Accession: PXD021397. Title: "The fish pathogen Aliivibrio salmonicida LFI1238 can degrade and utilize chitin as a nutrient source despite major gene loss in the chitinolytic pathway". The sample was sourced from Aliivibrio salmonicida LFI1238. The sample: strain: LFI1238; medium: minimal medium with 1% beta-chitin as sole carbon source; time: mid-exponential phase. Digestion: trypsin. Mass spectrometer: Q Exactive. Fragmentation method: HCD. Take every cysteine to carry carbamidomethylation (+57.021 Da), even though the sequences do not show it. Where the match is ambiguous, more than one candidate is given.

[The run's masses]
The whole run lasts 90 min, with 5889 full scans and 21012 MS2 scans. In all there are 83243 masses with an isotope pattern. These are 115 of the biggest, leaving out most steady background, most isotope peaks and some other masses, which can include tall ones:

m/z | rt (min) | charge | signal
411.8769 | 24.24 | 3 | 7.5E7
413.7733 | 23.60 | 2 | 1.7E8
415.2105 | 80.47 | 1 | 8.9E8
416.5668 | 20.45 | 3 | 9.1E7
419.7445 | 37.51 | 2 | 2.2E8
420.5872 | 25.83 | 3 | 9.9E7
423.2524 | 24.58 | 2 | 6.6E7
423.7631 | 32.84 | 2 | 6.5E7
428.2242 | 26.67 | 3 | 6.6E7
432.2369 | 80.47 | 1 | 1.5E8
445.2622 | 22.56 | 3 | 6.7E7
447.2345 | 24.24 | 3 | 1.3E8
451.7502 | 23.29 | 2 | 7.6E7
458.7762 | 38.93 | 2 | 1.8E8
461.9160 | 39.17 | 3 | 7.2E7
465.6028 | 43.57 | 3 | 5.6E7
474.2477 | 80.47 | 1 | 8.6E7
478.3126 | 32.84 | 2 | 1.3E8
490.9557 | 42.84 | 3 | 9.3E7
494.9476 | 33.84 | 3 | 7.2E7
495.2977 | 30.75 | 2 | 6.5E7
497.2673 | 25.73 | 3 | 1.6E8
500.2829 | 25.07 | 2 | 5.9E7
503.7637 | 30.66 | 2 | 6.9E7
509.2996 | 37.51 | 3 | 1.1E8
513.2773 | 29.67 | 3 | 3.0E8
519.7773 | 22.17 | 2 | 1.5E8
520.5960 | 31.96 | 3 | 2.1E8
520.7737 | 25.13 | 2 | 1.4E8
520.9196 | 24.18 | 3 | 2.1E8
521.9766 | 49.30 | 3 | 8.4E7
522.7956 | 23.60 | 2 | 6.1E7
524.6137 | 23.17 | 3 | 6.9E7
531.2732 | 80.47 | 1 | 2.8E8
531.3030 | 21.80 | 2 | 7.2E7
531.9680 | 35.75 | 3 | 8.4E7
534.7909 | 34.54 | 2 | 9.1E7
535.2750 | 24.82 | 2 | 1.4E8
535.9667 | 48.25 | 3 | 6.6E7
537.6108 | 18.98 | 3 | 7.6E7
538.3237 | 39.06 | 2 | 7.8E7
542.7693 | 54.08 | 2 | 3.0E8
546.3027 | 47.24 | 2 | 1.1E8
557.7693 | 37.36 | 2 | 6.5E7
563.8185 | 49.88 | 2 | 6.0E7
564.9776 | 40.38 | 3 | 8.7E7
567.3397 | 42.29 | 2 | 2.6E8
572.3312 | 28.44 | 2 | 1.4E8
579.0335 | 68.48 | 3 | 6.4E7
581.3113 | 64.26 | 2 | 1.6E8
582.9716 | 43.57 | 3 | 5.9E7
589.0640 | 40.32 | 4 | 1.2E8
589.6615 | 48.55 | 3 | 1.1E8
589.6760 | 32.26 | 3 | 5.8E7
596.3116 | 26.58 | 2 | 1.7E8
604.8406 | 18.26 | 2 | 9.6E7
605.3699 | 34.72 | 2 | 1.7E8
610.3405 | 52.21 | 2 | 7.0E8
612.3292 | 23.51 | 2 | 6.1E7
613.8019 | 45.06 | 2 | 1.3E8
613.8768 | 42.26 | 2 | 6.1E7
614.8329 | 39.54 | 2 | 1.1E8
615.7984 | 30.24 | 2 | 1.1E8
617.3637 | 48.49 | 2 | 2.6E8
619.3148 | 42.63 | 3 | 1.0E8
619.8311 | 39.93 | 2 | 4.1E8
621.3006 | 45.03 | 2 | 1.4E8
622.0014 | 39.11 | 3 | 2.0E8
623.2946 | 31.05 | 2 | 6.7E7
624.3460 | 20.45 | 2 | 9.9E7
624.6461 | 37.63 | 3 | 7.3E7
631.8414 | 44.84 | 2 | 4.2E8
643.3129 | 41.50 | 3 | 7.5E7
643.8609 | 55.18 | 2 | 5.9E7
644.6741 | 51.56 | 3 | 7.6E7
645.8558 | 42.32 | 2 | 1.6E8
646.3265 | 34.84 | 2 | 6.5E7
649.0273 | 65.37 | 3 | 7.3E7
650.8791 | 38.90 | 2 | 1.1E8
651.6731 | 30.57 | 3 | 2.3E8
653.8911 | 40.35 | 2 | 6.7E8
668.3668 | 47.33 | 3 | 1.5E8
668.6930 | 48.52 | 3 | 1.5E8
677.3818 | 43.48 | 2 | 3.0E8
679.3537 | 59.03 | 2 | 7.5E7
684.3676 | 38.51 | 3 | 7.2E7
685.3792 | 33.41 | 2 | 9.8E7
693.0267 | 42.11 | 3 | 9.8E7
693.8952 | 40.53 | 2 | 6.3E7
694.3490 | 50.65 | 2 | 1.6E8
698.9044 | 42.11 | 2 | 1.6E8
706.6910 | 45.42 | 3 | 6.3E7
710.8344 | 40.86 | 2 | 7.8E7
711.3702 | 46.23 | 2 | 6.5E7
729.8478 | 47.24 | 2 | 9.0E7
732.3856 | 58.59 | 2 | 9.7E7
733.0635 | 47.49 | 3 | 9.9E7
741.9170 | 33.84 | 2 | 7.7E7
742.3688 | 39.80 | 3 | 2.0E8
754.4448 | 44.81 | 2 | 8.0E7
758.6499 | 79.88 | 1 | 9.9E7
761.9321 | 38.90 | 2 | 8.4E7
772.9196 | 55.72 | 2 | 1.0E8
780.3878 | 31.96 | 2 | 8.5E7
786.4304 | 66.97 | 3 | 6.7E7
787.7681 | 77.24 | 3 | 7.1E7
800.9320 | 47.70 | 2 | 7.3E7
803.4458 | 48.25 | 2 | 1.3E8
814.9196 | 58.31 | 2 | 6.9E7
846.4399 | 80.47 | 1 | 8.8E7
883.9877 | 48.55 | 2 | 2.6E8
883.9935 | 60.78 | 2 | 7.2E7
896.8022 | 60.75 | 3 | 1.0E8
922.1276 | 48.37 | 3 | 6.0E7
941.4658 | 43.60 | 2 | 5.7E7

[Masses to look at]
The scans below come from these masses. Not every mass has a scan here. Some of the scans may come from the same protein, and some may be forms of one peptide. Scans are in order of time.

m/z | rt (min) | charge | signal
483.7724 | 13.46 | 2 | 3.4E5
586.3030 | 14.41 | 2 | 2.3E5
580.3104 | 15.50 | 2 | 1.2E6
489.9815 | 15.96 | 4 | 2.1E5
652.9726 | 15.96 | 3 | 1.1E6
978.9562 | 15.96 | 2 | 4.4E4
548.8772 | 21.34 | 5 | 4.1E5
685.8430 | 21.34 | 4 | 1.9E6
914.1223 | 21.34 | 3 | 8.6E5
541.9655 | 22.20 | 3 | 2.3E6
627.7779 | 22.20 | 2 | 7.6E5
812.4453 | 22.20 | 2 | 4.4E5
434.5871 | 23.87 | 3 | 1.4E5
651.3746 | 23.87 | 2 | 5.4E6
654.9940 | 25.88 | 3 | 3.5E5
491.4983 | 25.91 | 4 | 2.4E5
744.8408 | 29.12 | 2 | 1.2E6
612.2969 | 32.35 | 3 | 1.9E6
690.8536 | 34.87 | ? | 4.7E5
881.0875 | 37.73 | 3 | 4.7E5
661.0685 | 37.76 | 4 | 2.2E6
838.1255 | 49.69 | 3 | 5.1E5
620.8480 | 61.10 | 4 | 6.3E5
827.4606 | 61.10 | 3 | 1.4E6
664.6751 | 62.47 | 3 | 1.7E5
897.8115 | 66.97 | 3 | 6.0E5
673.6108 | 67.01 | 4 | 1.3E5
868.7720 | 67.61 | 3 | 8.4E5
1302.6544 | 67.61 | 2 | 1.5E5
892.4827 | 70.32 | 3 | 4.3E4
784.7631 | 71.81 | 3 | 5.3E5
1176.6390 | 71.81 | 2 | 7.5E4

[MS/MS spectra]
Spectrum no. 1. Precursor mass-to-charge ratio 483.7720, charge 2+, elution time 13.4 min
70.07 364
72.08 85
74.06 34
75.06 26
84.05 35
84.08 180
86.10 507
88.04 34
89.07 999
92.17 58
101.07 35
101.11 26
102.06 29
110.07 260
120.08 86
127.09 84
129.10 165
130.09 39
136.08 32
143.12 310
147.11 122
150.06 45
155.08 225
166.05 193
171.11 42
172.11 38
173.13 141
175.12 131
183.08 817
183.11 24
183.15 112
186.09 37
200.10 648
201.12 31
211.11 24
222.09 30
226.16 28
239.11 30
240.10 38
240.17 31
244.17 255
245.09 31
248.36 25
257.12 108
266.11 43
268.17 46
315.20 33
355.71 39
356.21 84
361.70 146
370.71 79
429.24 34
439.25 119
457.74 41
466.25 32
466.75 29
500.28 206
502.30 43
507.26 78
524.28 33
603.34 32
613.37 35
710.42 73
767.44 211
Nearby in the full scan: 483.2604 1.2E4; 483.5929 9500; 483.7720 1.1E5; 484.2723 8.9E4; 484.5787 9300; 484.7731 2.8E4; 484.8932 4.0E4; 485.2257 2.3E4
Assignment: AQGPIANAPK (prob. 0.99)
From: Enoyl-[acyl-carrier-protein] reductase [NADH] (fabV, B6EHQ2)
Fragment ions: immonium P (70.07), immonium Q-NH3 (84.05), immonium K-NH3 (84.08), immonium L/I (86.10), immonium Q (101.07), immonium K (101.11), int. GP-CO (127.09), y1-H2O+ (129.10), y1-NH3+ (130.09), y1+ (147.11), int. GP (155.08), a2+ (172.11), b2-NH3+ (183.08), int. QG (186.09), b2+ (200.10), y2-H2O+ (226.16), b3-H2O+ (239.11), b3-NH3+ (240.10), y2+ (244.17), b3+ (257.12), int. GPI (268.17), y3+ (315.20), y7++ (355.71), y4+ (429.24), y5+ (500.28), y6+ (613.37), y7+ (710.42), y8+ (767.44)

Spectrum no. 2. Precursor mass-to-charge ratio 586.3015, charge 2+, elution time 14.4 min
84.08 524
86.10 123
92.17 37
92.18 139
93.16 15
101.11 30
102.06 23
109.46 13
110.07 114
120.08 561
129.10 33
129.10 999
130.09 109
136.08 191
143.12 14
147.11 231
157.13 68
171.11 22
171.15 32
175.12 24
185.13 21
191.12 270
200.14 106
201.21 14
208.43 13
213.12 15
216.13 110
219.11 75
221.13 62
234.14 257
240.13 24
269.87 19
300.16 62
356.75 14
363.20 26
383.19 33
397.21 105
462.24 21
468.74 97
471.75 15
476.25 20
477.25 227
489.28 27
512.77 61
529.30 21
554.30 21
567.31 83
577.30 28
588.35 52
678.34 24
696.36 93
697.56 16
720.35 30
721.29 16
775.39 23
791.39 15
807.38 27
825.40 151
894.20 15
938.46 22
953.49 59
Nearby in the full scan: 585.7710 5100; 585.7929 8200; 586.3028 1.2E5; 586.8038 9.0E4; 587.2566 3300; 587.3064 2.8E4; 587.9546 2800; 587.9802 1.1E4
Assignment: FAKEEGLYSK (prob. 0.99)
From: Enoyl-[acyl-carrier-protein] reductase [NADH] (fabV, B6EHQ2)
Fragment ions: immonium K-NH3 (84.08), immonium L/I (86.10), immonium K (101.11), immonium E (102.06), immonium F (120.08), y1-H2O+ (129.10), y1-NH3+ (130.09), immonium Y (136.08), int. GL-CO (143.12), y1+ (147.11), int. GL (171.11), a2+ (191.12), int. AK (200.14), y2-H2O+ (216.13), b2+ (219.11), y2+ (234.14), int. EGL (300.16), y3+ (397.21), y8-NH3++ (468.74), b4+ (476.25), y8++ (477.25), y9++ (512.77), y5+ (567.31), precursor-H2O++ (577.30), y6-H2O+ (678.34), y6+ (696.36), b7+ (775.39), y7-H2O+ (807.38), y7+ (825.40), b8+ (938.46), y8+ (953.49)

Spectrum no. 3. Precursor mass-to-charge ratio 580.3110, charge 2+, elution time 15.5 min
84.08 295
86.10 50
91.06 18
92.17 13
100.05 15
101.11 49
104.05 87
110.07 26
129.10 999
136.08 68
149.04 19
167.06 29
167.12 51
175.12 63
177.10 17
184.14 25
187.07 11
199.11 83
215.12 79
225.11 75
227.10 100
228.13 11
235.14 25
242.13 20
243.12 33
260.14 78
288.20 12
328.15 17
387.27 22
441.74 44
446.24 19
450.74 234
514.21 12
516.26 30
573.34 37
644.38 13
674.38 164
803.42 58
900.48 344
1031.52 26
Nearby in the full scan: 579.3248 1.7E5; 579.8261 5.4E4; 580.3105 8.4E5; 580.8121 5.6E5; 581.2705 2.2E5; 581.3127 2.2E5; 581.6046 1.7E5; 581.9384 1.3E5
Assignment: KMPETGEVIR (prob. 0.99)
From: Enoyl-[acyl-carrier-protein] reductase [NADH] (fabV, B6EHQ2)
Fragment ions: immonium K-NH3 (84.08), immonium L/I (86.10), a1+ (101.11), immonium M (104.05), y1+ (175.12), int. GE (187.07), int. PE-CO (199.11), int. PE (227.10), b2-H2O+ (242.13), b2-NH3+ (243.12), b2+ (260.14), y2+ (288.20), int. PET (328.15), y3+ (387.27), y8-H2O++ (441.74), y8++ (450.74), int. PETGE (514.21), y9++ (516.26), y5+ (573.34), y6+ (674.38), y7+ (803.42), y8+ (900.48), y9+ (1031.52)

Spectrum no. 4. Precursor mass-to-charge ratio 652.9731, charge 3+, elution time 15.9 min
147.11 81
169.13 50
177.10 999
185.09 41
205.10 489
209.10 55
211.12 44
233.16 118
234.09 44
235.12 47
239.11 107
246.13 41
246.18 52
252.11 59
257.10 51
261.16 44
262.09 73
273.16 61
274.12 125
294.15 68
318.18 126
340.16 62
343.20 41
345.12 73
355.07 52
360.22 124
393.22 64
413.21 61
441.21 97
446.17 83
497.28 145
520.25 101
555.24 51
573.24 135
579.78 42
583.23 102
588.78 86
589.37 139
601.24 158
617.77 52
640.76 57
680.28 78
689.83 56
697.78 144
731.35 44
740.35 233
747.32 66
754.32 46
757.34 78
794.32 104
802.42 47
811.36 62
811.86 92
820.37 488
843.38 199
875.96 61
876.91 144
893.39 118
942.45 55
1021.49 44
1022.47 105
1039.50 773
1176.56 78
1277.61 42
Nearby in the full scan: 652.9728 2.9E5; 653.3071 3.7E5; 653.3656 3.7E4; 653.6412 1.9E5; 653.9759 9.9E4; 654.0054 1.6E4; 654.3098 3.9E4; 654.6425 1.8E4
Assignment: GFICTTTHPVGCEHNVK (prob. 0.99)
From: Enoyl-[acyl-carrier-protein] reductase [NADH] (fabV, B6EHQ2)
Fragment ions: y1+ (147.11), a2+ (177.10), b2+ (205.10), int. TH-CO (211.12), int. FI-CO (233.16), int. CT-CO (234.09), int. HP (235.12), int. TH (239.11), int. IC-CO (246.13), y2+ (246.18), int. HN (252.11), int. FI (261.16), int. CT (262.09), int. IC (274.12), b3+ (318.18), int. TTH (340.16), y3-NH3+ (343.20), y3+ (360.22), int. TTTH (441.21), int. VGCE (446.17), y4+ (497.28), y9++ (520.25), y10-H2O++ (579.78), y10++ (588.78), int. PVGCEH (680.28), y12++ (689.83), y13-H2O++ (731.35), y13++ (740.35), y14-H2O++ (811.36), y14-NH3++ (811.86), y14++ (820.37), y7+ (843.38), y15++ (876.91), y8+ (942.45), y9-H2O+ (1021.49), y9-NH3+ (1022.47), y9+ (1039.50), y10+ (1176.56), y11+ (1277.61)

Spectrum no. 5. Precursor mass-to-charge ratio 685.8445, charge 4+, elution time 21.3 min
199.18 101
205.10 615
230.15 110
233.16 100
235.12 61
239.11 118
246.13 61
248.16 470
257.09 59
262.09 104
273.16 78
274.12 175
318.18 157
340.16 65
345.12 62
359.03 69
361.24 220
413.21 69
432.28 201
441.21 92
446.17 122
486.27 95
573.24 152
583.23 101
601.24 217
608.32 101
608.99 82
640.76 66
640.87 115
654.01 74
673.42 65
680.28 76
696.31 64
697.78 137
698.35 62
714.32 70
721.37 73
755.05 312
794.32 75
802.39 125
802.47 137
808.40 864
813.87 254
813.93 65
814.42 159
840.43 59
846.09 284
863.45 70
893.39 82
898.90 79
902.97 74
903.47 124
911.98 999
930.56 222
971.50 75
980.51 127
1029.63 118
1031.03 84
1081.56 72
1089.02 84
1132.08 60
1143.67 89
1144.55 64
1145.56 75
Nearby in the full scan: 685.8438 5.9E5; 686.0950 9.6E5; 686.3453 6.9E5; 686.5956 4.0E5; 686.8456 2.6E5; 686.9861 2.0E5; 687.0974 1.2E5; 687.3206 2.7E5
Compared with scan 4, the neutral mass is about 783.45 Da heavier. The peaks in common include scan 4's b2+ and b3+. Shifted by that mass, divided by the ion's charge: that scan's y1+ to 930.56 (y8+ here), y2+ to 1029.63 (y9+ here), y3+ to 1143.67 (y10+ here), y9++ to 911.98 (y16++ here), y10++ to 980.51 (y17++ here).
Assignment: GFICTTTHPVGCEHNVKEQIALTK (prob. 0.99)
From: Enoyl-[acyl-carrier-protein] reductase [NADH] (fabV, B6EHQ2)
Fragment ions: b2+ (205.10), y2-H2O+ (230.15), int. HP (235.12), int. TH (239.11), int. IC-CO (246.13), y2+ (248.16), int. CT (262.09), int. IC (274.12), b3+ (318.18), int. TTH (340.16), y3+ (361.24), y4+ (432.28), int. TTTH (441.21), int. VGCE (446.17), y16+++ (608.32), y11++ (640.87), y17+++ (654.01), y6+ (673.42), int. PVGCEH (680.28), y19+++ (721.37), y20+++ (755.05), y7+ (802.47), y21+++ (808.40), y22+++ (846.09), y15++ (863.45), y16-H2O++ (902.97), y16-NH3++ (903.47), y16++ (911.98), y8+ (930.56), y17-H2O++ (971.50), y17++ (980.51), y9+ (1029.63), y18++ (1031.03), y19++ (1081.56), y20++ (1132.08), y10+ (1143.67)

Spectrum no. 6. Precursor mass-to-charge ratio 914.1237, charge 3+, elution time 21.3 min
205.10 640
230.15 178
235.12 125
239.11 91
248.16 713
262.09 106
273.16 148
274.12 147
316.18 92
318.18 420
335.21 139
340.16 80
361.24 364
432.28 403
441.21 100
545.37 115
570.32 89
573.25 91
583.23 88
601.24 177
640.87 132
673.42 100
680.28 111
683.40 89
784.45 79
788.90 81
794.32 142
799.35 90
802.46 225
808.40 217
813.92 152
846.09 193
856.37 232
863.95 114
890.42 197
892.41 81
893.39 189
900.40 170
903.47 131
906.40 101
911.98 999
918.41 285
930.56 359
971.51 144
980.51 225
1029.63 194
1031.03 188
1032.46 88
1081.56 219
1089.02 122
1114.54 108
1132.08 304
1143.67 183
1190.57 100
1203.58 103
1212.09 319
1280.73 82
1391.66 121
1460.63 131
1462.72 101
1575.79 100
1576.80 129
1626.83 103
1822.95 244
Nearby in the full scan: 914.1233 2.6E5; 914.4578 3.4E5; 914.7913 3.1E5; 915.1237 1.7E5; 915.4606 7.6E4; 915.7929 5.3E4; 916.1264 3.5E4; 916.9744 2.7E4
The same neutral mass as scan 5, at another charge and at about the same time. Recurring here: that scan's y11++, y16++, y17++, y18++, y19++, y20++, y21+++ and y22+++.
Assignment: GFICTTTHPVGCEHNVKEQIALTK (prob. 0.99)
From: Enoyl-[acyl-carrier-protein] reductase [NADH] (fabV, B6EHQ2)
Fragment ions: b2+ (205.10), y2-H2O+ (230.15), int. HP (235.12), int. TH (239.11), y2+ (248.16), int. CT (262.09), int. IC (274.12), b3+ (318.18), int. TTH (340.16), y3+ (361.24), y4+ (432.28), int. TTTH (441.21), y5+ (545.37), y11++ (640.87), y6+ (673.42), int. PVGCEH (680.28), y7-H2O+ (784.45), b14++ (799.35), y7+ (802.46), y21+++ (808.40), y14++ (813.92), y22+++ (846.09), b15++ (856.37), a8+ (890.42), b8-H2O+ (900.40), y16++ (911.98), b8+ (918.41), y8+ (930.56), y17-H2O++ (971.51), y17++ (980.51), y9+ (1029.63), y18++ (1031.03), y19++ (1081.56), b10+ (1114.54), y20++ (1132.08), y10+ (1143.67), b21++ (1190.57), y21-NH3++ (1203.58), y21++ (1212.09), y11+ (1280.73), b13+ (1460.63), y14+ (1626.83), y16+ (1822.95)

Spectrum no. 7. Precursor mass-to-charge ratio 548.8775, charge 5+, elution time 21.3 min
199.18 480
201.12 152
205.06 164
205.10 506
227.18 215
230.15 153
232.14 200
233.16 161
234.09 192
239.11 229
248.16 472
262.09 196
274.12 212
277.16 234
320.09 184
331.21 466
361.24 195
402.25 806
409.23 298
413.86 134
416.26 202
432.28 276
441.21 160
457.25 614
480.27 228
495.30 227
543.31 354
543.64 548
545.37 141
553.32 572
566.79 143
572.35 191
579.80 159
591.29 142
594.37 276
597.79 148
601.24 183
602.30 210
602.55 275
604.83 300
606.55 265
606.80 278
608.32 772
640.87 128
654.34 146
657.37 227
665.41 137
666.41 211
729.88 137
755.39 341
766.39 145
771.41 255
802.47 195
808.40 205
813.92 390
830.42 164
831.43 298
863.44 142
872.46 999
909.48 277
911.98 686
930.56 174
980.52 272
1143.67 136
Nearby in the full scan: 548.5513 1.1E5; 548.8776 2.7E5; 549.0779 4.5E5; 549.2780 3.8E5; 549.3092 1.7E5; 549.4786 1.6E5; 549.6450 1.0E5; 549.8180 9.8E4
The same neutral mass as scan 6, at another charge and at about the same time. The peaks in common include scan 6's y7+, y8+, y10+, y11++, y14++, y16++, y17++ and y21+++.
Assignment: GFICTTTHPVGCEHNVKEQIALTK (prob. 0.99)
From: Enoyl-[acyl-carrier-protein] reductase [NADH] (fabV, B6EHQ2)
Fragment ions: b2+ (205.10), y2-H2O+ (230.15), y2+ (248.16), y3+ (361.24), y4+ (432.28), int. TTTH (441.21), y5+ (545.37), y16+++ (608.32), y11++ (640.87), y7+ (802.47), y21+++ (808.40), y14++ (813.92), y15++ (863.44), y16++ (911.98), y8+ (930.56), y17++ (980.52), y10+ (1143.67)
Apparently also in the isolation window: RQPLVAEDAIHQIR (3+), giving y3+ (416.26), b4+ (495.30), y4+ (553.32), b5+ (594.37), b6+ (665.41), y5+ (666.41), b8+ (909.48)

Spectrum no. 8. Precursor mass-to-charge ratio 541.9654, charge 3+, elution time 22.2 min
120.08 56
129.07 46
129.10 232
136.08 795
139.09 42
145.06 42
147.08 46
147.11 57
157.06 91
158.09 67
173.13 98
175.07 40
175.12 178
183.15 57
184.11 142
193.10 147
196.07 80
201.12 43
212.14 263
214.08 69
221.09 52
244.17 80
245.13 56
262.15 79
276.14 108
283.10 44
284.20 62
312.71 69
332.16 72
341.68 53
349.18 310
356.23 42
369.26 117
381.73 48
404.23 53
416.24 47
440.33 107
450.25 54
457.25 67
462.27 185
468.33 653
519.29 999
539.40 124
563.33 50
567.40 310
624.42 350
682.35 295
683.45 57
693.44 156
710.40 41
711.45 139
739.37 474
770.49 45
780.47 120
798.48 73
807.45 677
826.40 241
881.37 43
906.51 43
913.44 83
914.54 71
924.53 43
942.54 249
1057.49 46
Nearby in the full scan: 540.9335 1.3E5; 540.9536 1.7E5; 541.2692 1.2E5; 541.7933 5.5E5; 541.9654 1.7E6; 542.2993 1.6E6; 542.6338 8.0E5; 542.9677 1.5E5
Assignment: RVLVVGSSSGYGLSSR (prob. 0.99)
From: Enoyl-[acyl-carrier-protein] reductase [NADH] (fabV, B6EHQ2)
Fragment ions: b2-NH3++ (120.08), immonium Y (136.08), int. GS (145.06), int. SS-CO (147.08), int. SS-H2O (157.06), y1-NH3+ (158.09), int. LS-CO (173.13), int. SS (175.07), y1+ (175.12), int. GY-CO (193.10), int. LS (201.12), int. GY (221.09), y2-NH3+ (245.13), y2+ (262.15), b5++ (284.20), b6++ (312.71), y3-NH3+ (332.16), y6++ (341.68), y3+ (349.18), b7++ (356.23), b3+ (369.26), a4+ (440.33), y4+ (462.27), b4+ (468.33), y5+ (519.29), a5+ (539.40), b5+ (567.40), b6+ (624.42), y6+ (682.35), a7+ (683.45), b7-H2O+ (693.44), b7+ (711.45), y7+ (739.37), a8+ (770.49), b8-H2O+ (780.47), b8+ (798.48), y8+ (826.40), y9+ (913.44), a10+ (914.54), b10-H2O+ (924.53), b10+ (942.54), y11+ (1057.49)
Apparently also in the isolation window: M[Oxidation]KPFIFGAR (2+), giving b2+ (276.14), y4+ (450.25), y5+ (563.33), y6+ (710.40), y7+ (807.45)

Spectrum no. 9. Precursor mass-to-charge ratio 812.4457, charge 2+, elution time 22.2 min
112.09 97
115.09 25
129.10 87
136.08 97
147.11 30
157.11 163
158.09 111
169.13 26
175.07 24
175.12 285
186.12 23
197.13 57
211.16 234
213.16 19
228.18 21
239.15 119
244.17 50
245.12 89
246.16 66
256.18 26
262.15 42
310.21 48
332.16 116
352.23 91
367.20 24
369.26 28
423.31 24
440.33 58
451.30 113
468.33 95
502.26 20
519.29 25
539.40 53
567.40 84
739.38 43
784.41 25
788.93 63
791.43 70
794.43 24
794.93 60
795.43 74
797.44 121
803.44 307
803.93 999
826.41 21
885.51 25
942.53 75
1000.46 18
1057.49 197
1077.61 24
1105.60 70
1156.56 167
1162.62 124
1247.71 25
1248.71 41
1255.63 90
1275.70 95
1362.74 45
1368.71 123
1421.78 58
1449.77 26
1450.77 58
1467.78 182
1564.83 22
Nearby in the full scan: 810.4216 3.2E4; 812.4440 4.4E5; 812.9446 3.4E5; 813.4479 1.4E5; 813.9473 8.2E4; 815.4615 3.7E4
The same neutral mass as scan 8, in a different charge state and at about the same time. Recurring here: that scan's b5+, b10+, y1+, y2+, y5+, y7+, y8+ and y11+.
Assignment: RVLVVGSSSGYGLSSR (prob. 0.99)
From: Enoyl-[acyl-carrier-protein] reductase [NADH] (fabV, B6EHQ2)
Fragment ions: immonium R-NH3 (112.09), immonium Y (136.08), y1-H2O+ (157.11), y1-NH3+ (158.09), int. SS (175.07), y1+ (175.12), int. VL (213.16), a2+ (228.18), b2-NH3+ (239.15), y2-NH3+ (245.12), b2+ (256.18), y2+ (262.15), y3-NH3+ (332.16), b3-NH3+ (352.23), b3+ (369.26), a4+ (440.33), b4-NH3+ (451.30), b4+ (468.33), y5-NH3+ (502.26), y5+ (519.29), a5+ (539.40), b5+ (567.40), y7+ (739.38), precursor-H2O++ (803.44), precursor-NH3++ (803.93), y8+ (826.41), b9+ (885.51), b10+ (942.53), y10+ (1000.46), y11+ (1057.49), a11+ (1077.61), b11+ (1105.60), y12+ (1156.56), b12+ (1162.62), a13+ (1247.71), y13+ (1255.63), b13+ (1275.70), b14+ (1362.74), y14+ (1368.71), b15+ (1449.77), y15+ (1467.78)

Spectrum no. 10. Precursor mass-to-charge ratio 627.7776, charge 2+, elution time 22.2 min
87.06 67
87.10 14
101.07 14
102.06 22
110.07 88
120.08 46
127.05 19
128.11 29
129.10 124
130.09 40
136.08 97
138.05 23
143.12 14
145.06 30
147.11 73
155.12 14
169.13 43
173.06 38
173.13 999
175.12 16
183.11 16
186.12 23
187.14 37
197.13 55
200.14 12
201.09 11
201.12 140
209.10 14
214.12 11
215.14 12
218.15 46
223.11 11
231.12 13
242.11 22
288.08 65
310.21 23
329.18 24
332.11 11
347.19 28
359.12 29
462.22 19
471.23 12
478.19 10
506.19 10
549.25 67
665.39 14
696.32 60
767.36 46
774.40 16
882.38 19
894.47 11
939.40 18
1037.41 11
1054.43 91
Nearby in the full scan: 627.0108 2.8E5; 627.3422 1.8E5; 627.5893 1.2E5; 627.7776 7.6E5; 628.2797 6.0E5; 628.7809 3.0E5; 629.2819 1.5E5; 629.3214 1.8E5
Assignment: SLN[Deamidated]GDAFSDEAK (prob. 0.99)
From: Enoyl-[acyl-carrier-protein] reductase [NADH] (fabV, B6EHQ2)
Fragment ions: immonium E (102.06), immonium F (120.08), y1-H2O+ (129.10), y1-NH3+ (130.09), int. N[Deamidated]G-CO (145.06), y1+ (147.11), int. N[Deamidated]G (173.06), a2+ (173.13), b2-H2O+ (183.11), y2-H2O+ (200.14), int. EA (201.09), b2+ (201.12), y2+ (218.15), int. N[Deamidated]GD (288.08), y3-H2O+ (329.18), int. SDE (332.11), y3+ (347.19), int. N[Deamidated]GDA (359.12), y4+ (462.22), y5+ (549.25), y6+ (696.32), y7+ (767.36), y8+ (882.38), y9+ (939.40), b10+ (1037.41), y10+ (1054.43)

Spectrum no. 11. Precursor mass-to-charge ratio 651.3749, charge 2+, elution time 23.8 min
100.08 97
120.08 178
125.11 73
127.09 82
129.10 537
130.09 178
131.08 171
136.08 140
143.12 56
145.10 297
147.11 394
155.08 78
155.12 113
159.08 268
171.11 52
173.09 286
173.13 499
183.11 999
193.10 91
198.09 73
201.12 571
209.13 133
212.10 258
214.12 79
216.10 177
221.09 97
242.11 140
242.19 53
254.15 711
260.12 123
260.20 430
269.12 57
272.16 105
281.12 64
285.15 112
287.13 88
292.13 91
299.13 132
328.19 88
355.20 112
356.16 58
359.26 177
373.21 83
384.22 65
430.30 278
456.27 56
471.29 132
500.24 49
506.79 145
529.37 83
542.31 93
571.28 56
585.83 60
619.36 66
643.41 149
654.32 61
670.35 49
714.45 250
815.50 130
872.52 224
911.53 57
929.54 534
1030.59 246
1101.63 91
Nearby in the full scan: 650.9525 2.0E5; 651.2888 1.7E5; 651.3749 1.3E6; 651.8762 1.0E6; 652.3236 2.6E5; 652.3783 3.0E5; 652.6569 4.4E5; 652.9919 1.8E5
Assignment: LSATGGTANVAVLK (prob. 0.99)
From: Enoyl-[acyl-carrier-protein] reductase [NADH] (fabV, B6EHQ2)
Fragment ions: y1-H2O+ (129.10), y1-NH3+ (130.09), int. SA-CO (131.08), int. VA-CO (143.12), int. AT-CO (145.10), y1+ (147.11), int. AT-H2O (155.08), int. SA (159.08), int. VA (171.11), int. AT (173.09), a2+ (173.13), b2-H2O+ (183.11), int. TGG-H2O (198.09), b2+ (201.12), int. NV (214.12), int. TGG (216.10), int. SAT-H2O (242.11), y2-H2O+ (242.19), b3-H2O+ (254.15), int. SAT (260.12), y2+ (260.20), int. TAN-H2O (269.12), b3+ (272.16), int. ANV (285.15), int. TAN (287.13), b4-H2O+ (355.20), y3+ (359.26), b4+ (373.21), int. NVAV (384.22), y4+ (430.30), y10-H2O++ (456.27), y11-H2O++ (506.79), y5+ (529.37), y12-H2O++ (542.31), y13-H2O++ (585.83), y6+ (643.41), y7+ (714.45), y8+ (815.50), y9+ (872.52), y10-H2O+ (911.53), y10+ (929.54), y11+ (1030.59), y12+ (1101.63)

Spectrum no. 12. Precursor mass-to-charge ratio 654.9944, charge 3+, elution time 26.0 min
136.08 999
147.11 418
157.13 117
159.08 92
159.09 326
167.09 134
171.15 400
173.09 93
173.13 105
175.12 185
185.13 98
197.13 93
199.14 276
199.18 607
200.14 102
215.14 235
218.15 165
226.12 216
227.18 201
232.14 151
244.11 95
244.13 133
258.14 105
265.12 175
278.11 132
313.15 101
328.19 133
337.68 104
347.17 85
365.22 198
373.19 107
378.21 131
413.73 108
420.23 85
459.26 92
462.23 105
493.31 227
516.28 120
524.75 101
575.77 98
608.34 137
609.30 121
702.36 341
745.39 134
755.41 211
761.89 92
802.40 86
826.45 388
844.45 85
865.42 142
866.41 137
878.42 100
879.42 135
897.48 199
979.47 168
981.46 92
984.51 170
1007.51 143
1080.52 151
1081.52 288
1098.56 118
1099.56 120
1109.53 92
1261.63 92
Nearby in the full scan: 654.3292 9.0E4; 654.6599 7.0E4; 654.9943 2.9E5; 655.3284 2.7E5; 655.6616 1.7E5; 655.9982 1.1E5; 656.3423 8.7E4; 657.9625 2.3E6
Assignment: KTGTAGWYNSAAFDKFAK (prob. 0.99)
From: Enoyl-[acyl-carrier-protein] reductase [NADH] (fabV, B6EHQ2)
Fragment ions: immonium Y (136.08), y1+ (147.11), int. TG (159.08), immonium W (159.09), int. TA (173.09), y2-H2O+ (200.14), y2+ (218.15), int. GW (244.11), int. DK (244.13), int. YN (278.11), y3+ (365.22), y6++ (378.21), y7++ (413.73), b5+ (459.26), int. AFDK (462.23), y4+ (493.31), b6+ (516.28), b10-H2O++ (524.75), y5+ (608.34), b7+ (702.36), y6+ (755.41), y7+ (826.45), b8+ (865.42), y8+ (897.48), y9+ (984.51), y10-NH3+ (1081.52), y10+ (1098.56), y10+ iso1 (1099.56), y11+ (1261.63)
Apparently also in the isolation window: IITTGGGGMVLCK (2+), giving b2+ (227.18), y3+ (420.23), y9+ (878.42), y10+ (979.47), y11+ (1080.52)

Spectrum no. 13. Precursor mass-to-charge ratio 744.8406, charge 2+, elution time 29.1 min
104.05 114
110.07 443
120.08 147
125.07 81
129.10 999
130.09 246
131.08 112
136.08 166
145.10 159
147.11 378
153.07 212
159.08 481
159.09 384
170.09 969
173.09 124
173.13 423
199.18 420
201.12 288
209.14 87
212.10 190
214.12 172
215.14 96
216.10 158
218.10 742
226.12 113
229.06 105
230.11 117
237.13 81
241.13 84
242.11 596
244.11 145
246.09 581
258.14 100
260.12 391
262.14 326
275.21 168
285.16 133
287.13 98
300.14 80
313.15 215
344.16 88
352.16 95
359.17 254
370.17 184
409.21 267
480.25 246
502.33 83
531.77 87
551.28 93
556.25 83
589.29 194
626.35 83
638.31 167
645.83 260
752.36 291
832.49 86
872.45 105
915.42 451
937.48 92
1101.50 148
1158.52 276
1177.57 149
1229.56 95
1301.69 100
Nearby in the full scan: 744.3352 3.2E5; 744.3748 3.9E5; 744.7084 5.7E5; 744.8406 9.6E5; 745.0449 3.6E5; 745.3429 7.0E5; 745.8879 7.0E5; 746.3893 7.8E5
Assignment: TGTAGWYNSAAFDK (prob. 0.99)
From: Enoyl-[acyl-carrier-protein] reductase [NADH] (fabV, B6EHQ2)
Fragment ions: immonium F (120.08), y1-H2O+ (129.10), y1-NH3+ (130.09), a2+ (131.08), immonium Y (136.08), y1+ (147.11), b2+ (159.08), immonium W (159.09), int. GTA-H2O (212.10), int. GTA (230.11), b3-H2O+ (242.11), b3+ (260.12), y2+ (262.14), int. GTAG (287.13), b4-H2O+ (313.15), int. NSAA (344.16), b5-H2O+ (370.17), y3+ (409.21), y4+ (480.25), y5+ (551.28), b6-H2O+ (556.25), y6+ (638.31), y7+ (752.36), y8+ (915.42), y9+ (1101.50), y10+ (1158.52), y11+ (1229.56)

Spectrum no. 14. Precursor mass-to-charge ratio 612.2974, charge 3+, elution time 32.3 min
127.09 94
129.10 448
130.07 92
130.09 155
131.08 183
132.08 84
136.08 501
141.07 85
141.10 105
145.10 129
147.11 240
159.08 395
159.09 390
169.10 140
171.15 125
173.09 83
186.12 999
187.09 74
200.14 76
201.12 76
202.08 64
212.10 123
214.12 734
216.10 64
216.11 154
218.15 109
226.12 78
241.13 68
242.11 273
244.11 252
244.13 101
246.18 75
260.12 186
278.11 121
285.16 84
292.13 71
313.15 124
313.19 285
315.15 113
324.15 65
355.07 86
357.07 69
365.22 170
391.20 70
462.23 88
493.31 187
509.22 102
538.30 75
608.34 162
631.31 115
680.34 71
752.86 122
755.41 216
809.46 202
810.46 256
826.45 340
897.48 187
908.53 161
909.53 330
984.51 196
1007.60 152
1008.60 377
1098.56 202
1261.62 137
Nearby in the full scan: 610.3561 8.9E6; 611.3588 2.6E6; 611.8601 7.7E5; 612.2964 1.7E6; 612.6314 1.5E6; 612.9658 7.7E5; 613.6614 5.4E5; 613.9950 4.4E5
Against scan 12, the neutral mass is about 128.09 Da lighter. The peaks in common include that scan's y4+, y5+, y6+, y7+, y8+, y9+, y10+ and y11+.
Assignment: TGTAGWYNSAAFDKFAK (prob. 0.99)
From: Enoyl-[acyl-carrier-protein] reductase [NADH] (fabV, B6EHQ2)
Fragment ions: y1-H2O+ (129.10), y1-NH3+ (130.09), a2+ (131.08), immonium Y (136.08), b2-H2O+ (141.07), int. TA-CO (145.10), y1+ (147.11), b2+ (159.08), immonium W (159.09), int. TA (173.09), y2-H2O+ (200.14), y2-NH3+ (201.12), int. NS (202.08), int. GW-CO (216.11), y2+ (218.15), b3-H2O+ (242.11), int. GW (244.11), int. DK (244.13), b3+ (260.12), int. YN (278.11), b4-H2O+ (313.15), int. AGW (315.15), y3+ (365.22), int. FDK (391.20), int. AFDK (462.23), y4+ (493.31), y5+ (608.34), y11++ (631.31), y13++ (752.86), y6+ (755.41), y7+ (826.45), y8+ (897.48), y9+ (984.51), y10+ (1098.56), y11+ (1261.62)

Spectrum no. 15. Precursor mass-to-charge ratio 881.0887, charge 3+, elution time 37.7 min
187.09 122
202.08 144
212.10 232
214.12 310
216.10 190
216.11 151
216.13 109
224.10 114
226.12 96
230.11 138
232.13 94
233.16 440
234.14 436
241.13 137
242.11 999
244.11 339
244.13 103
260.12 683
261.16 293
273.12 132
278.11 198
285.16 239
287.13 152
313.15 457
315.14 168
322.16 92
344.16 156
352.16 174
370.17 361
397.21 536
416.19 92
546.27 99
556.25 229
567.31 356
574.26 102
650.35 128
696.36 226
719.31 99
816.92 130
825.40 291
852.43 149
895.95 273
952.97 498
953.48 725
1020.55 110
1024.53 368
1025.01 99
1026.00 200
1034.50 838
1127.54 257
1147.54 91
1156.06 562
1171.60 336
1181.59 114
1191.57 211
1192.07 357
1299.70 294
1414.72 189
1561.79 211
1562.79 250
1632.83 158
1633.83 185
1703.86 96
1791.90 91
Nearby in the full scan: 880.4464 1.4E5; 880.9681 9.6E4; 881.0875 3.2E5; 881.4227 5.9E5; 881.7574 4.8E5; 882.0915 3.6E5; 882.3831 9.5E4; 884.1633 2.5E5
Against scan 14, this peptide measures about 806.37 Da heavier. Shared peaks include scan 14's b3+. Moved by the same mass: that scan's y2+ to 1024.53 (y9+ here), y3+ to 1171.60 (y10+ here), y4+ to 1299.70 (y11+ here), y5+ to 1414.72 (y12+ here), y6+ to 1561.79 (y13+ here).
Assignment: TGTAGWYNSAAFDKFAKEEGLYSK (prob. 0.99)
From: Enoyl-[acyl-carrier-protein] reductase [NADH] (fabV, B6EHQ2)
Fragment ions: int. NS (202.08), int. GTA-H2O (212.10), int. GW-CO (216.11), y2-H2O+ (216.13), int. GTA (230.11), a3+ (232.13), y2+ (234.14), b3-H2O+ (242.11), int. GW (244.11), int. DK (244.13), b3+ (260.12), int. NSA (273.12), int. YN (278.11), int. GTAG (287.13), b4-H2O+ (313.15), int. AGW (315.14), int. NSAA (344.16), b5-H2O+ (370.17), y3+ (397.21), int. TAGW (416.19), a6+ (546.27), b6-H2O+ (556.25), y5+ (567.31), b6+ (574.26), y11++ (650.35), y6+ (696.36), b7-H2O+ (719.31), y14++ (816.92), y7+ (825.40), y15++ (852.43), y16++ (895.95), y17++ (952.97), y17++ iso1 (953.48), y9+ (1024.53), y18-NH3++ (1026.00), y18++ (1034.50), y19++ (1127.54), y20-NH3++ (1147.54), y20++ (1156.06), y10+ (1171.60), y21++ (1191.57), y21++ iso1 (1192.07), y11+ (1299.70), y12+ (1414.72), y13+ (1561.79), y13+ iso1 (1562.79), y14+ (1632.83), y14+ iso1 (1633.83), y15+ (1703.86)

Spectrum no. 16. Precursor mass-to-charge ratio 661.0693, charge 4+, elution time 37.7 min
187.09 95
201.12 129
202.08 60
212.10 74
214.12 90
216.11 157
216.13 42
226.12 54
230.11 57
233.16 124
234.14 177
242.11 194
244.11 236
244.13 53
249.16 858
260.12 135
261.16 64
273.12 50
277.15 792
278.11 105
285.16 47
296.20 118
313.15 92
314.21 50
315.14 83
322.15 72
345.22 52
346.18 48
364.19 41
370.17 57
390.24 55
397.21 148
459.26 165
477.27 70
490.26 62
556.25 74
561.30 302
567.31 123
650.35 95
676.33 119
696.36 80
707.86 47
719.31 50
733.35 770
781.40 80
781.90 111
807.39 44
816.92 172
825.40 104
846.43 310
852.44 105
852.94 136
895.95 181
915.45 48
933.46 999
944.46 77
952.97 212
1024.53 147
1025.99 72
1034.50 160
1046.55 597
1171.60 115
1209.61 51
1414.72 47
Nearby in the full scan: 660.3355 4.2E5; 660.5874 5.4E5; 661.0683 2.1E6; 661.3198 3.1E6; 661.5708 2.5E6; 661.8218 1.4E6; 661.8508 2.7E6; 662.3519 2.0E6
Same neutral mass as scan 15, in a different charge state and at about the same time. The peaks in common include scan 15's y10+, y11++, y12+, y14++, y15++, y16++, y17++ and y18++.
Assignment: TGTAGWYNSAAFDKFAKEEGLYSK (prob. 0.99)
From: Enoyl-[acyl-carrier-protein] reductase [NADH] (fabV, B6EHQ2)
Fragment ions: int. GTA-H2O (212.10), y2-H2O+ (216.13), int. GTA (230.11), y2+ (234.14), b3-H2O+ (242.11), b3+ (260.12), int. NSA (273.12), b4-H2O+ (313.15), int. AGW (315.14), int. LYS-H2O (346.18), int. LYS (364.19), b5-H2O+ (370.17), y3+ (397.21), b6-H2O+ (556.25), y5+ (567.31), y11++ (650.35), y6+ (696.36), y12++ (707.86), b7-H2O+ (719.31), y13++ (781.40), y13++ iso1 (781.90), y7-H2O+ (807.39), y14++ (816.92), y7+ (825.40), y15++ (852.44), y15++ iso1 (852.94), y16++ (895.95), y17-NH3++ (944.46), y17++ (952.97), y9+ (1024.53), y18-NH3++ (1025.99), y18++ (1034.50), y10+ (1171.60), y12+ (1414.72)
Apparently also in the isolation window: LYISLGDATVDR (2+), giving b2+ (277.15), b3+ (390.24), b4+ (477.27), y4+ (490.26), y5+ (561.30), y6+ (676.33), y7+ (733.35), y8+ (846.43), y9+ (933.46), y10+ (1046.55), y11+ (1209.61)

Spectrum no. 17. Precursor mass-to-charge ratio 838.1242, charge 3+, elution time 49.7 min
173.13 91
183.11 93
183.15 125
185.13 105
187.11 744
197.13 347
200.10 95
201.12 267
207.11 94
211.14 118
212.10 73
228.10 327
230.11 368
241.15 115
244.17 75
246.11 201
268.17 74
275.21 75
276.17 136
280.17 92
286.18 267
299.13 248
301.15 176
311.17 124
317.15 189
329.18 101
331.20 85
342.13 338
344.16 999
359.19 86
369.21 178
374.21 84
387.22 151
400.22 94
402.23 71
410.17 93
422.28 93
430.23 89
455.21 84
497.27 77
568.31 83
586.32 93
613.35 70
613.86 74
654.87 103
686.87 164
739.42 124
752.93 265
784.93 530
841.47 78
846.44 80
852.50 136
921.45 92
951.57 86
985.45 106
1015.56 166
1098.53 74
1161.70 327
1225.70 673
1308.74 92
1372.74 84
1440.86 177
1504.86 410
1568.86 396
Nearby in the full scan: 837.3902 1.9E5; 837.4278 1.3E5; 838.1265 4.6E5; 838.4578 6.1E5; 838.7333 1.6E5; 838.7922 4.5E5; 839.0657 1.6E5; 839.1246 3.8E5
Assignment: SVVTQASSAIPVM[Oxidation]PLYIAM[Oxidation]VFKK (prob. 0.99)
From: Enoyl-[acyl-carrier-protein] reductase [NADH] (fabV, B6EHQ2)
Fragment ions: b2+ (187.11), int. ASS-H2O (228.10), int. ASS (246.11), b3-H2O+ (268.17), y2+ (275.21), b3+ (286.18), int. TQA (301.15), int. VTQ-H2O (311.17), int. ASSA (317.15), int. VTQ (329.18), int. PVM[Oxidation] (344.16), int. SSAI (359.19), b4-H2O+ (369.21), int. PLY (374.21), b4+ (387.22), int. VTQA (400.22), y3+ (422.28), b5-H2O+ (497.27), b6-H2O+ (568.31), b6+ (586.32), y10++ (613.35), y10++ iso1 (613.86), y11-CH4SO++ (654.87), y11++ (686.87), y6+ (739.42), y13-CH4SO++ (752.93), y13++ (784.93), y14++ (841.47), y7+ (852.50), y8+ (1015.56), y10-CH4SO+ (1161.70), y10+ (1225.70), y11-CH4SO+ (1308.74), y11+ (1372.74), y13-CH4SO+ (1504.86), y13+ (1568.86)

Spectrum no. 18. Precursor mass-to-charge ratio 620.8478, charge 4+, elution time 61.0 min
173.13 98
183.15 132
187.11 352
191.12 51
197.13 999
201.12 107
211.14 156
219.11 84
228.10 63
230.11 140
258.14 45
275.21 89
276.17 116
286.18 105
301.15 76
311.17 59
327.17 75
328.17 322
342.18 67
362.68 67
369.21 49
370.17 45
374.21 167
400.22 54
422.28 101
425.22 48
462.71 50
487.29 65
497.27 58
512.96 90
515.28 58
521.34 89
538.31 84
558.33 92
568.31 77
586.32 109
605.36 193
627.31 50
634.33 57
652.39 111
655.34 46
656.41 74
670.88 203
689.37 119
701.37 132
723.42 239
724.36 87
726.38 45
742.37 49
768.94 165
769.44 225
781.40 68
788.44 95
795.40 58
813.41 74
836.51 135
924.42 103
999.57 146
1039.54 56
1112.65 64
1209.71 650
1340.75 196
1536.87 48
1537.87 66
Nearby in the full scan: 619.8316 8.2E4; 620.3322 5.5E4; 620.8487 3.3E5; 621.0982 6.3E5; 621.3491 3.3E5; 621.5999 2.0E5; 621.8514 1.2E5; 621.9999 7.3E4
Relative to scan 17, this peptide measures about 31.99 Da lighter. Recurring here: that scan's b2+, b3+, b6+, y2+ and y3+. Shifted by that mass, divided by the ion's charge: that scan's y11+ to 1340.75, y11++ to 670.88, y13+ to 1536.87, y13++ to 768.94.
Assignment: SVVTQASSAIPVMPLYIAMVFKK (prob. 0.99)
From: Enoyl-[acyl-carrier-protein] reductase [NADH] (fabV, B6EHQ2)
Fragment ions: int. VT-CO (173.13), int. IP-CO (183.15), b2+ (187.11), int. PV (197.13), int. VT (201.12), int. IP (211.14), int. TQ (230.11), y2+ (275.21), int. FK (276.17), b3+ (286.18), int. TQA (301.15), int. PVM (328.17), int. MPL (342.18), b4-H2O+ (369.21), int. PLY (374.21), int. VTQA (400.22), y3+ (422.28), int. PVMP (425.22), a5+ (487.29), b5-H2O+ (497.27), y13+++ (512.96), b5+ (515.28), y4+ (521.34), int. PVMPL (538.31), a6+ (558.33), b6-H2O+ (568.31), b6+ (586.32), y10++ (605.36), y5+ (652.39), b7-H2O+ (655.34), y11++ (670.88), int. PLYIAM (689.37), int. PVMPLY (701.37), y6+ (723.42), b8-H2O+ (742.37), y13++ (768.94), y13++ iso1 (769.44), b9-H2O+ (813.41), y7+ (836.51), y8+ (999.57), y9+ (1112.65), y10+ (1209.71), y11+ (1340.75), y13+ (1536.87), y13+ iso1 (1537.87)

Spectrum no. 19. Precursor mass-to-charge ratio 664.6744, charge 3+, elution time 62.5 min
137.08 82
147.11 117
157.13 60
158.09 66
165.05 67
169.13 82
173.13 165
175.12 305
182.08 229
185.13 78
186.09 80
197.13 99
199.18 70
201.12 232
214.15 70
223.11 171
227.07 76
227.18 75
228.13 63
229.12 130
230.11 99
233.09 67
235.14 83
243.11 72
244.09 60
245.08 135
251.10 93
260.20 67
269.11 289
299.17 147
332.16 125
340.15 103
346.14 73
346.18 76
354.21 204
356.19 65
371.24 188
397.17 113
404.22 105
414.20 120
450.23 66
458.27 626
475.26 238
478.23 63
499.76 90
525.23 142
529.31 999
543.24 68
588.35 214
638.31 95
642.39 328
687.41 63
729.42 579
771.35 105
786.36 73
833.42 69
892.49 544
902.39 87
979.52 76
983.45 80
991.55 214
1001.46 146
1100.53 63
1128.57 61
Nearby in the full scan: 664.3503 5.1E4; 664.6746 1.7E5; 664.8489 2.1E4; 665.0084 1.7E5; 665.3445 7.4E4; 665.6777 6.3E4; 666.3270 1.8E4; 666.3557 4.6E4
Assignment: EDLGQIDMVVYSLASPVR (prob. 0.99)
From: Enoyl-[acyl-carrier-protein] reductase [NADH] (fabV, B6EHQ2)
Fragment ions: int. LA-CO (157.13), y1-NH3+ (158.09), int. PV-CO (169.13), int. SL-CO (173.13), y1+ (175.12), int. LA (185.13), int. GQ (186.09), int. PV (197.13), int. SL (201.12), int. YS-CO (223.11), b2-H2O+ (227.07), int. DL (229.12), int. YS-H2O (233.09), b2+ (245.08), int. YS (251.10), int. LGQ (299.17), b3-H2O+ (340.15), int. DMV (346.14), y3-NH3+ (354.21), y3+ (371.24), b4-H2O+ (397.17), int. DLGQ (414.20), y4+ (458.27), b5-H2O+ (525.23), y5+ (529.31), b5+ (543.24), b6-H2O+ (638.31), y6+ (642.39), y7+ (729.42), b7+ (771.35), y8+ (892.49), b8+ (902.39), b9-H2O+ (983.45), y9+ (991.55), b9+ (1001.46), b10+ (1100.53)

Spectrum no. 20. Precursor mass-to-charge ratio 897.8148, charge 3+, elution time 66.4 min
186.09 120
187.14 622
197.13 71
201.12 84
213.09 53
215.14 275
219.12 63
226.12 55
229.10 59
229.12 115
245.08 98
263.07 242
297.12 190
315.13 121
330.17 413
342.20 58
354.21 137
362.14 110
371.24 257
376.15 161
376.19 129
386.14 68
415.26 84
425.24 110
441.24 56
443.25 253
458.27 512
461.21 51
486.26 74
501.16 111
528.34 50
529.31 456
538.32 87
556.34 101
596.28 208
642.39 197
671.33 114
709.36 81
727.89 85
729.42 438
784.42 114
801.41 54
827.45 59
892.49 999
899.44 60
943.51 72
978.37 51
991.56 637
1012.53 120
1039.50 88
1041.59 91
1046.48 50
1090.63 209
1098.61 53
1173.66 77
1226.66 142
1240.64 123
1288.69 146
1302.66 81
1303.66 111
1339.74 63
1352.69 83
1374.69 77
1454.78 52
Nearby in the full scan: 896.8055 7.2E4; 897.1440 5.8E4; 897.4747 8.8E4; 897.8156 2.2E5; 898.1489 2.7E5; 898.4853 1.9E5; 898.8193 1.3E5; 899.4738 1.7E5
Compared with scan 19, this peptide measures about 699.42 Da heavier. Recurring here: that scan's y3+, y4+, y5+, y6+, y7+, y8+ and y9+.
Assignment: TIDLIKEDLGQIDM[Oxidation]VVYSLASPVR (prob. 0.99)
From: Enoyl-[acyl-carrier-protein] reductase [NADH] (fabV, B6EHQ2)
Fragment ions: int. GQ (186.09), a2+ (187.14), b2-H2O+ (197.13), int. SL (201.12), b2+ (215.14), int. ID (229.12), int. ED (245.08), int. DM[Oxidation] (263.07), b3+ (330.17), int. IDL (342.20), y3-NH3+ (354.21), int. DM[Oxidation]V (362.14), y3+ (371.24), int. IDM[Oxidation] (376.15), a4+ (415.26), b4-H2O+ (425.24), y4-NH3+ (441.24), b4+ (443.25), y4+ (458.27), int. DM[Oxidation]VV (461.21), int. IKED (486.26), a5+ (528.34), y5+ (529.31), b5-H2O+ (538.32), b5+ (556.34), y6+ (642.39), b13++ (727.89), y7+ (729.42), b14++ (801.41), y8+ (892.49), y9+ (991.56), b9+ (1041.59), y10+ (1090.63), b10+ (1098.61), y11-CH4SO+ (1173.66), b11+ (1226.66), y12-CH4SO+ (1288.69), b12+ (1339.74), y12+ (1352.69), b13+ (1454.78)

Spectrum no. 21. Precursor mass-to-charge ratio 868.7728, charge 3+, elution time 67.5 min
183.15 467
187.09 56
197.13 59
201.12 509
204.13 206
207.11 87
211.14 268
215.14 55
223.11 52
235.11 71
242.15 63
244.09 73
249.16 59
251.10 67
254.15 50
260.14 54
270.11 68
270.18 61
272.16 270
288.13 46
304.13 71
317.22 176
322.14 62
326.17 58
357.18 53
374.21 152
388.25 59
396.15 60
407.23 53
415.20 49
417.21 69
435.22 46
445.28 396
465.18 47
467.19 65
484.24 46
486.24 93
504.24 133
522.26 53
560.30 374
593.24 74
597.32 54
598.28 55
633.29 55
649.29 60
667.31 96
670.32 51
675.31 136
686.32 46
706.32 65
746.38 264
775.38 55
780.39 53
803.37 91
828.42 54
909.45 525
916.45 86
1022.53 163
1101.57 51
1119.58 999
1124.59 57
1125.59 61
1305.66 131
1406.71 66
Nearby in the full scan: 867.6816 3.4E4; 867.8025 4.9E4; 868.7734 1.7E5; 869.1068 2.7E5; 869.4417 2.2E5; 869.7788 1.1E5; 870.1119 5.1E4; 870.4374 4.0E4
Assignment: TVAYSYIGTELTWPIYWDGALGK (prob. 0.99)
From: Enoyl-[acyl-carrier-protein] reductase [NADH] (fabV, B6EHQ2)
Fragment ions: int. PI-CO (183.15), int. LT-H2O (197.13), b2+ (201.12), y2+ (204.13), int. AY-CO (207.11), int. PI (211.14), int. LT (215.14), int. YS-CO (223.11), int. AY (235.11), int. GAL (242.15), int. DGA (244.09), int. YS (251.10), b3-H2O+ (254.15), int. TW-CO (260.14), b3+ (272.16), int. TW (288.13), int. AYS-H2O (304.13), y3+ (317.22), int. AYS (322.14), int. DGAL (357.18), int. PIY (374.21), y4+ (388.25), a4+ (407.23), b4-H2O+ (417.21), b4+ (435.22), y5+ (445.28), int. YWD (465.18), b5-H2O+ (504.24), b5+ (522.26), y6+ (560.30), b6-H2O+ (667.31), int. PIYWD (675.31), y7+ (746.38), b7-H2O+ (780.39), y8+ (909.45), y9+ (1022.53), y10-H2O+ (1101.57), y10+ (1119.58), y11+ (1305.66), y12+ (1406.71)

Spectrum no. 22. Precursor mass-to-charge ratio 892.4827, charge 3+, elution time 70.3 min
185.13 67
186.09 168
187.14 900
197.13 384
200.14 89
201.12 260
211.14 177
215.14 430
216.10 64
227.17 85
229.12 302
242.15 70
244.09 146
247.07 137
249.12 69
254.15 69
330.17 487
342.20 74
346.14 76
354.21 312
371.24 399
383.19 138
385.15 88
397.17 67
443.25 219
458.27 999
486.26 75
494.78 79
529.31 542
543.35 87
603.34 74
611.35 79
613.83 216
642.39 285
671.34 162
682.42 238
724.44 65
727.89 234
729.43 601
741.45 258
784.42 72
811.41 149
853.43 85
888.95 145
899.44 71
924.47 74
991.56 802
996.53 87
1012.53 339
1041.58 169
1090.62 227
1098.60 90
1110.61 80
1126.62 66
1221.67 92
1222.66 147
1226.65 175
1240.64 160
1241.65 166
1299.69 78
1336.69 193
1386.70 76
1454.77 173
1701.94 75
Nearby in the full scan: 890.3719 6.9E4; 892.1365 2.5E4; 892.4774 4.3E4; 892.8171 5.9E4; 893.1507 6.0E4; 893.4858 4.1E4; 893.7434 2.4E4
Compared with scan 20, the neutral mass is about 16.00 Da lighter. Recurring here: that scan's b13++, y3+, y4+, y5+, y6+, y7+, y9+ and y10+. Moved by the same mass: scan 20's y12+ to 1336.69.
Assignment: TIDLIKEDLGQIDMVVYSLASPVR (prob. 0.99)
From: Enoyl-[acyl-carrier-protein] reductase [NADH] (fabV, B6EHQ2)
Fragment ions: int. LA (185.13), int. GQ (186.09), a2+ (187.14), b2-H2O+ (197.13), int. SL (201.12), b2+ (215.14), int. LI (227.17), int. ID (229.12), int. QI (242.15), int. DM (247.07), b3+ (330.17), int. IDL (342.20), int. DMV (346.14), y3-NH3+ (354.21), y3+ (371.24), b4+ (443.25), y4+ (458.27), int. IKED (486.26), y5+ (529.31), b11++ (613.83), y6+ (642.39), b13++ (727.89), y7+ (729.43), y9+ (991.56), b9+ (1041.58), y10+ (1090.62), b10+ (1098.60), y11+ (1221.67), b11+ (1226.65), y12+ (1336.69), b13+ (1454.77)

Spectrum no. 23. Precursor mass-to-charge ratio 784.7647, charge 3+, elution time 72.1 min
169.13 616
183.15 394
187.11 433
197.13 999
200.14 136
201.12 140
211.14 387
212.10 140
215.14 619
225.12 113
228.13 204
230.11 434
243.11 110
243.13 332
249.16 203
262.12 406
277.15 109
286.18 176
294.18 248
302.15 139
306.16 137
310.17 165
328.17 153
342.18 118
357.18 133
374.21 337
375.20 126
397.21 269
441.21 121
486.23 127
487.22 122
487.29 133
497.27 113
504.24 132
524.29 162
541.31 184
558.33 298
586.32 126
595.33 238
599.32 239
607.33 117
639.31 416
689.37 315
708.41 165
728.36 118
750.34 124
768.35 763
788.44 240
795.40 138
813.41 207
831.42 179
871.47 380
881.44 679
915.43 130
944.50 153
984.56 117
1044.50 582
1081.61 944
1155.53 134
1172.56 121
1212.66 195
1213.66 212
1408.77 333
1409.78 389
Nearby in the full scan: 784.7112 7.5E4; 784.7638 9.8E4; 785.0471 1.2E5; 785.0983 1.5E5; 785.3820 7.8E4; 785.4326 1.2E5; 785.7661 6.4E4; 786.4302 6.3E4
Compared with scan 18, this peptide measures about 128.09 Da lighter. The peaks in common include scan 18's b2+, b3+ and b6+. Shifted by that mass: that scan's y3+ to 294.18 (y2+ here), y5+ to 524.29 (y4+ here), y6+ to 595.33 (y5+ here), y7+ to 708.41 (y6+ here), y8+ to 871.47 (y7+ here).
Assignment: SVVTQASSAIPVMPLYIAMVFK (prob. 0.99)
From: Enoyl-[acyl-carrier-protein] reductase [NADH] (fabV, B6EHQ2)
Fragment ions: b2+ (187.11), y3++ (197.13), y2-NH3+ (277.15), b3+ (286.18), y2+ (294.18), int. AMV (302.15), int. PVM (328.17), int. MPL (342.18), int. PLY (374.21), int. PLYI (487.29), b5-H2O+ (497.27), y4+ (524.29), y9++ (541.31), a6+ (558.33), b6+ (586.32), y5+ (595.33), int. PLYIAM (689.37), y6+ (708.41), y14-NH3++ (788.44), b9-H2O+ (813.41), b9+ (831.42), y7+ (871.47), b10+ (944.50), y8+ (984.56), y9+ (1081.61), y10+ (1212.66), y10+ iso1 (1213.66), y12+ (1408.77), y12+ iso1 (1409.78)
Apparently also in the isolation window: ELFNLEWFTQYIENQSYK (3+), giving b2+ (243.13), y2+ (310.17), y3+ (397.21), b4+ (504.24), y5+ (639.31), y6+ (768.35), y7+ (881.44), y8+ (1044.50), y9+ (1172.56)

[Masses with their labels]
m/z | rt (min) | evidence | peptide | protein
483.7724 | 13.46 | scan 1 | AQGPIANAPK | fabV
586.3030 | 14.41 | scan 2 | FAKEEGLYSK | fabV
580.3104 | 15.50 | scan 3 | KMPETGEVIR | fabV
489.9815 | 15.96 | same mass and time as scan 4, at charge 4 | GFICTTTHPVGCEHNVK | fabV
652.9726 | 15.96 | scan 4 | GFICTTTHPVGCEHNVK | fabV
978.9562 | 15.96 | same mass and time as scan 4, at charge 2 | GFICTTTHPVGCEHNVK | fabV
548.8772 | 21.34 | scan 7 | GFICTTTHPVGCEHNVKEQIALTK | fabV
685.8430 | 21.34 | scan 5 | GFICTTTHPVGCEHNVKEQIALTK | fabV
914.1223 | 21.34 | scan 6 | GFICTTTHPVGCEHNVKEQIALTK | fabV
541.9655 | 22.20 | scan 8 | RVLVVGSSSGYGLSSR | fabV
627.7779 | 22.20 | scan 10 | SLN[Deamidated]GDAFSDEAK | fabV
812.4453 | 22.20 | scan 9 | RVLVVGSSSGYGLSSR | fabV
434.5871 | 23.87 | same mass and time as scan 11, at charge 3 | LSATGGTANVAVLK | fabV
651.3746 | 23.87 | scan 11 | LSATGGTANVAVLK | fabV
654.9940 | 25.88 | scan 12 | KTGTAGWYNSAAFDKFAK | fabV
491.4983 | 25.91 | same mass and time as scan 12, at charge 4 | KTGTAGWYNSAAFDKFAK | fabV
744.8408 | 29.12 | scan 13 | TGTAGWYNSAAFDK | fabV
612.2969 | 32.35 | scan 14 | TGTAGWYNSAAFDKFAK | fabV
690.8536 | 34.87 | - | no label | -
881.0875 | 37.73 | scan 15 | TGTAGWYNSAAFDKFAKEEGLYSK | fabV
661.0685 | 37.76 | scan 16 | TGTAGWYNSAAFDKFAKEEGLYSK | fabV
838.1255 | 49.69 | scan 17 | SVVTQASSAIPVM[Oxidation]PLYIAM[Oxidation]VFKK | fabV
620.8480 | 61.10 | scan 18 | SVVTQASSAIPVMPLYIAMVFKK | fabV
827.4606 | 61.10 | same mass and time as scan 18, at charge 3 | SVVTQASSAIPVMPLYIAMVFKK | fabV
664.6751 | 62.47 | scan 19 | EDLGQIDMVVYSLASPVR | fabV
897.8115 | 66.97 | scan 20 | TIDLIKEDLGQIDM[Oxidation]VVYSLASPVR | fabV
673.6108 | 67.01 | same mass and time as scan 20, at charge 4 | TIDLIKEDLGQIDM[Oxidation]VVYSLASPVR | fabV
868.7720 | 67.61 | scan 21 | TVAYSYIGTELTWPIYWDGALGK | fabV
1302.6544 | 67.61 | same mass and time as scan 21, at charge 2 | TVAYSYIGTELTWPIYWDGALGK | fabV
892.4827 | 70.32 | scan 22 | TIDLIKEDLGQIDMVVYSLASPVR | fabV
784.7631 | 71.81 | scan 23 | SVVTQASSAIPVMPLYIAMVFK | fabV
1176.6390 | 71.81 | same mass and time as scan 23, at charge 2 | SVVTQASSAIPVMPLYIAMVFK | fabV

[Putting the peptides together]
- Scans 1, 2, 3, 4, 5, 6, 7, 8, 9, 10, 11, 12, 13, 14, 15, 16, 17, 18, 19, 20, 21, 22 and 23: 17 peptides of Enoyl-[acyl-carrier-protein] reductase [NADH] (fabV, B6EHQ2). These scans cover residues 9-58, 82-118, 121-154, 220-242 and 258-294 of its 400 residues.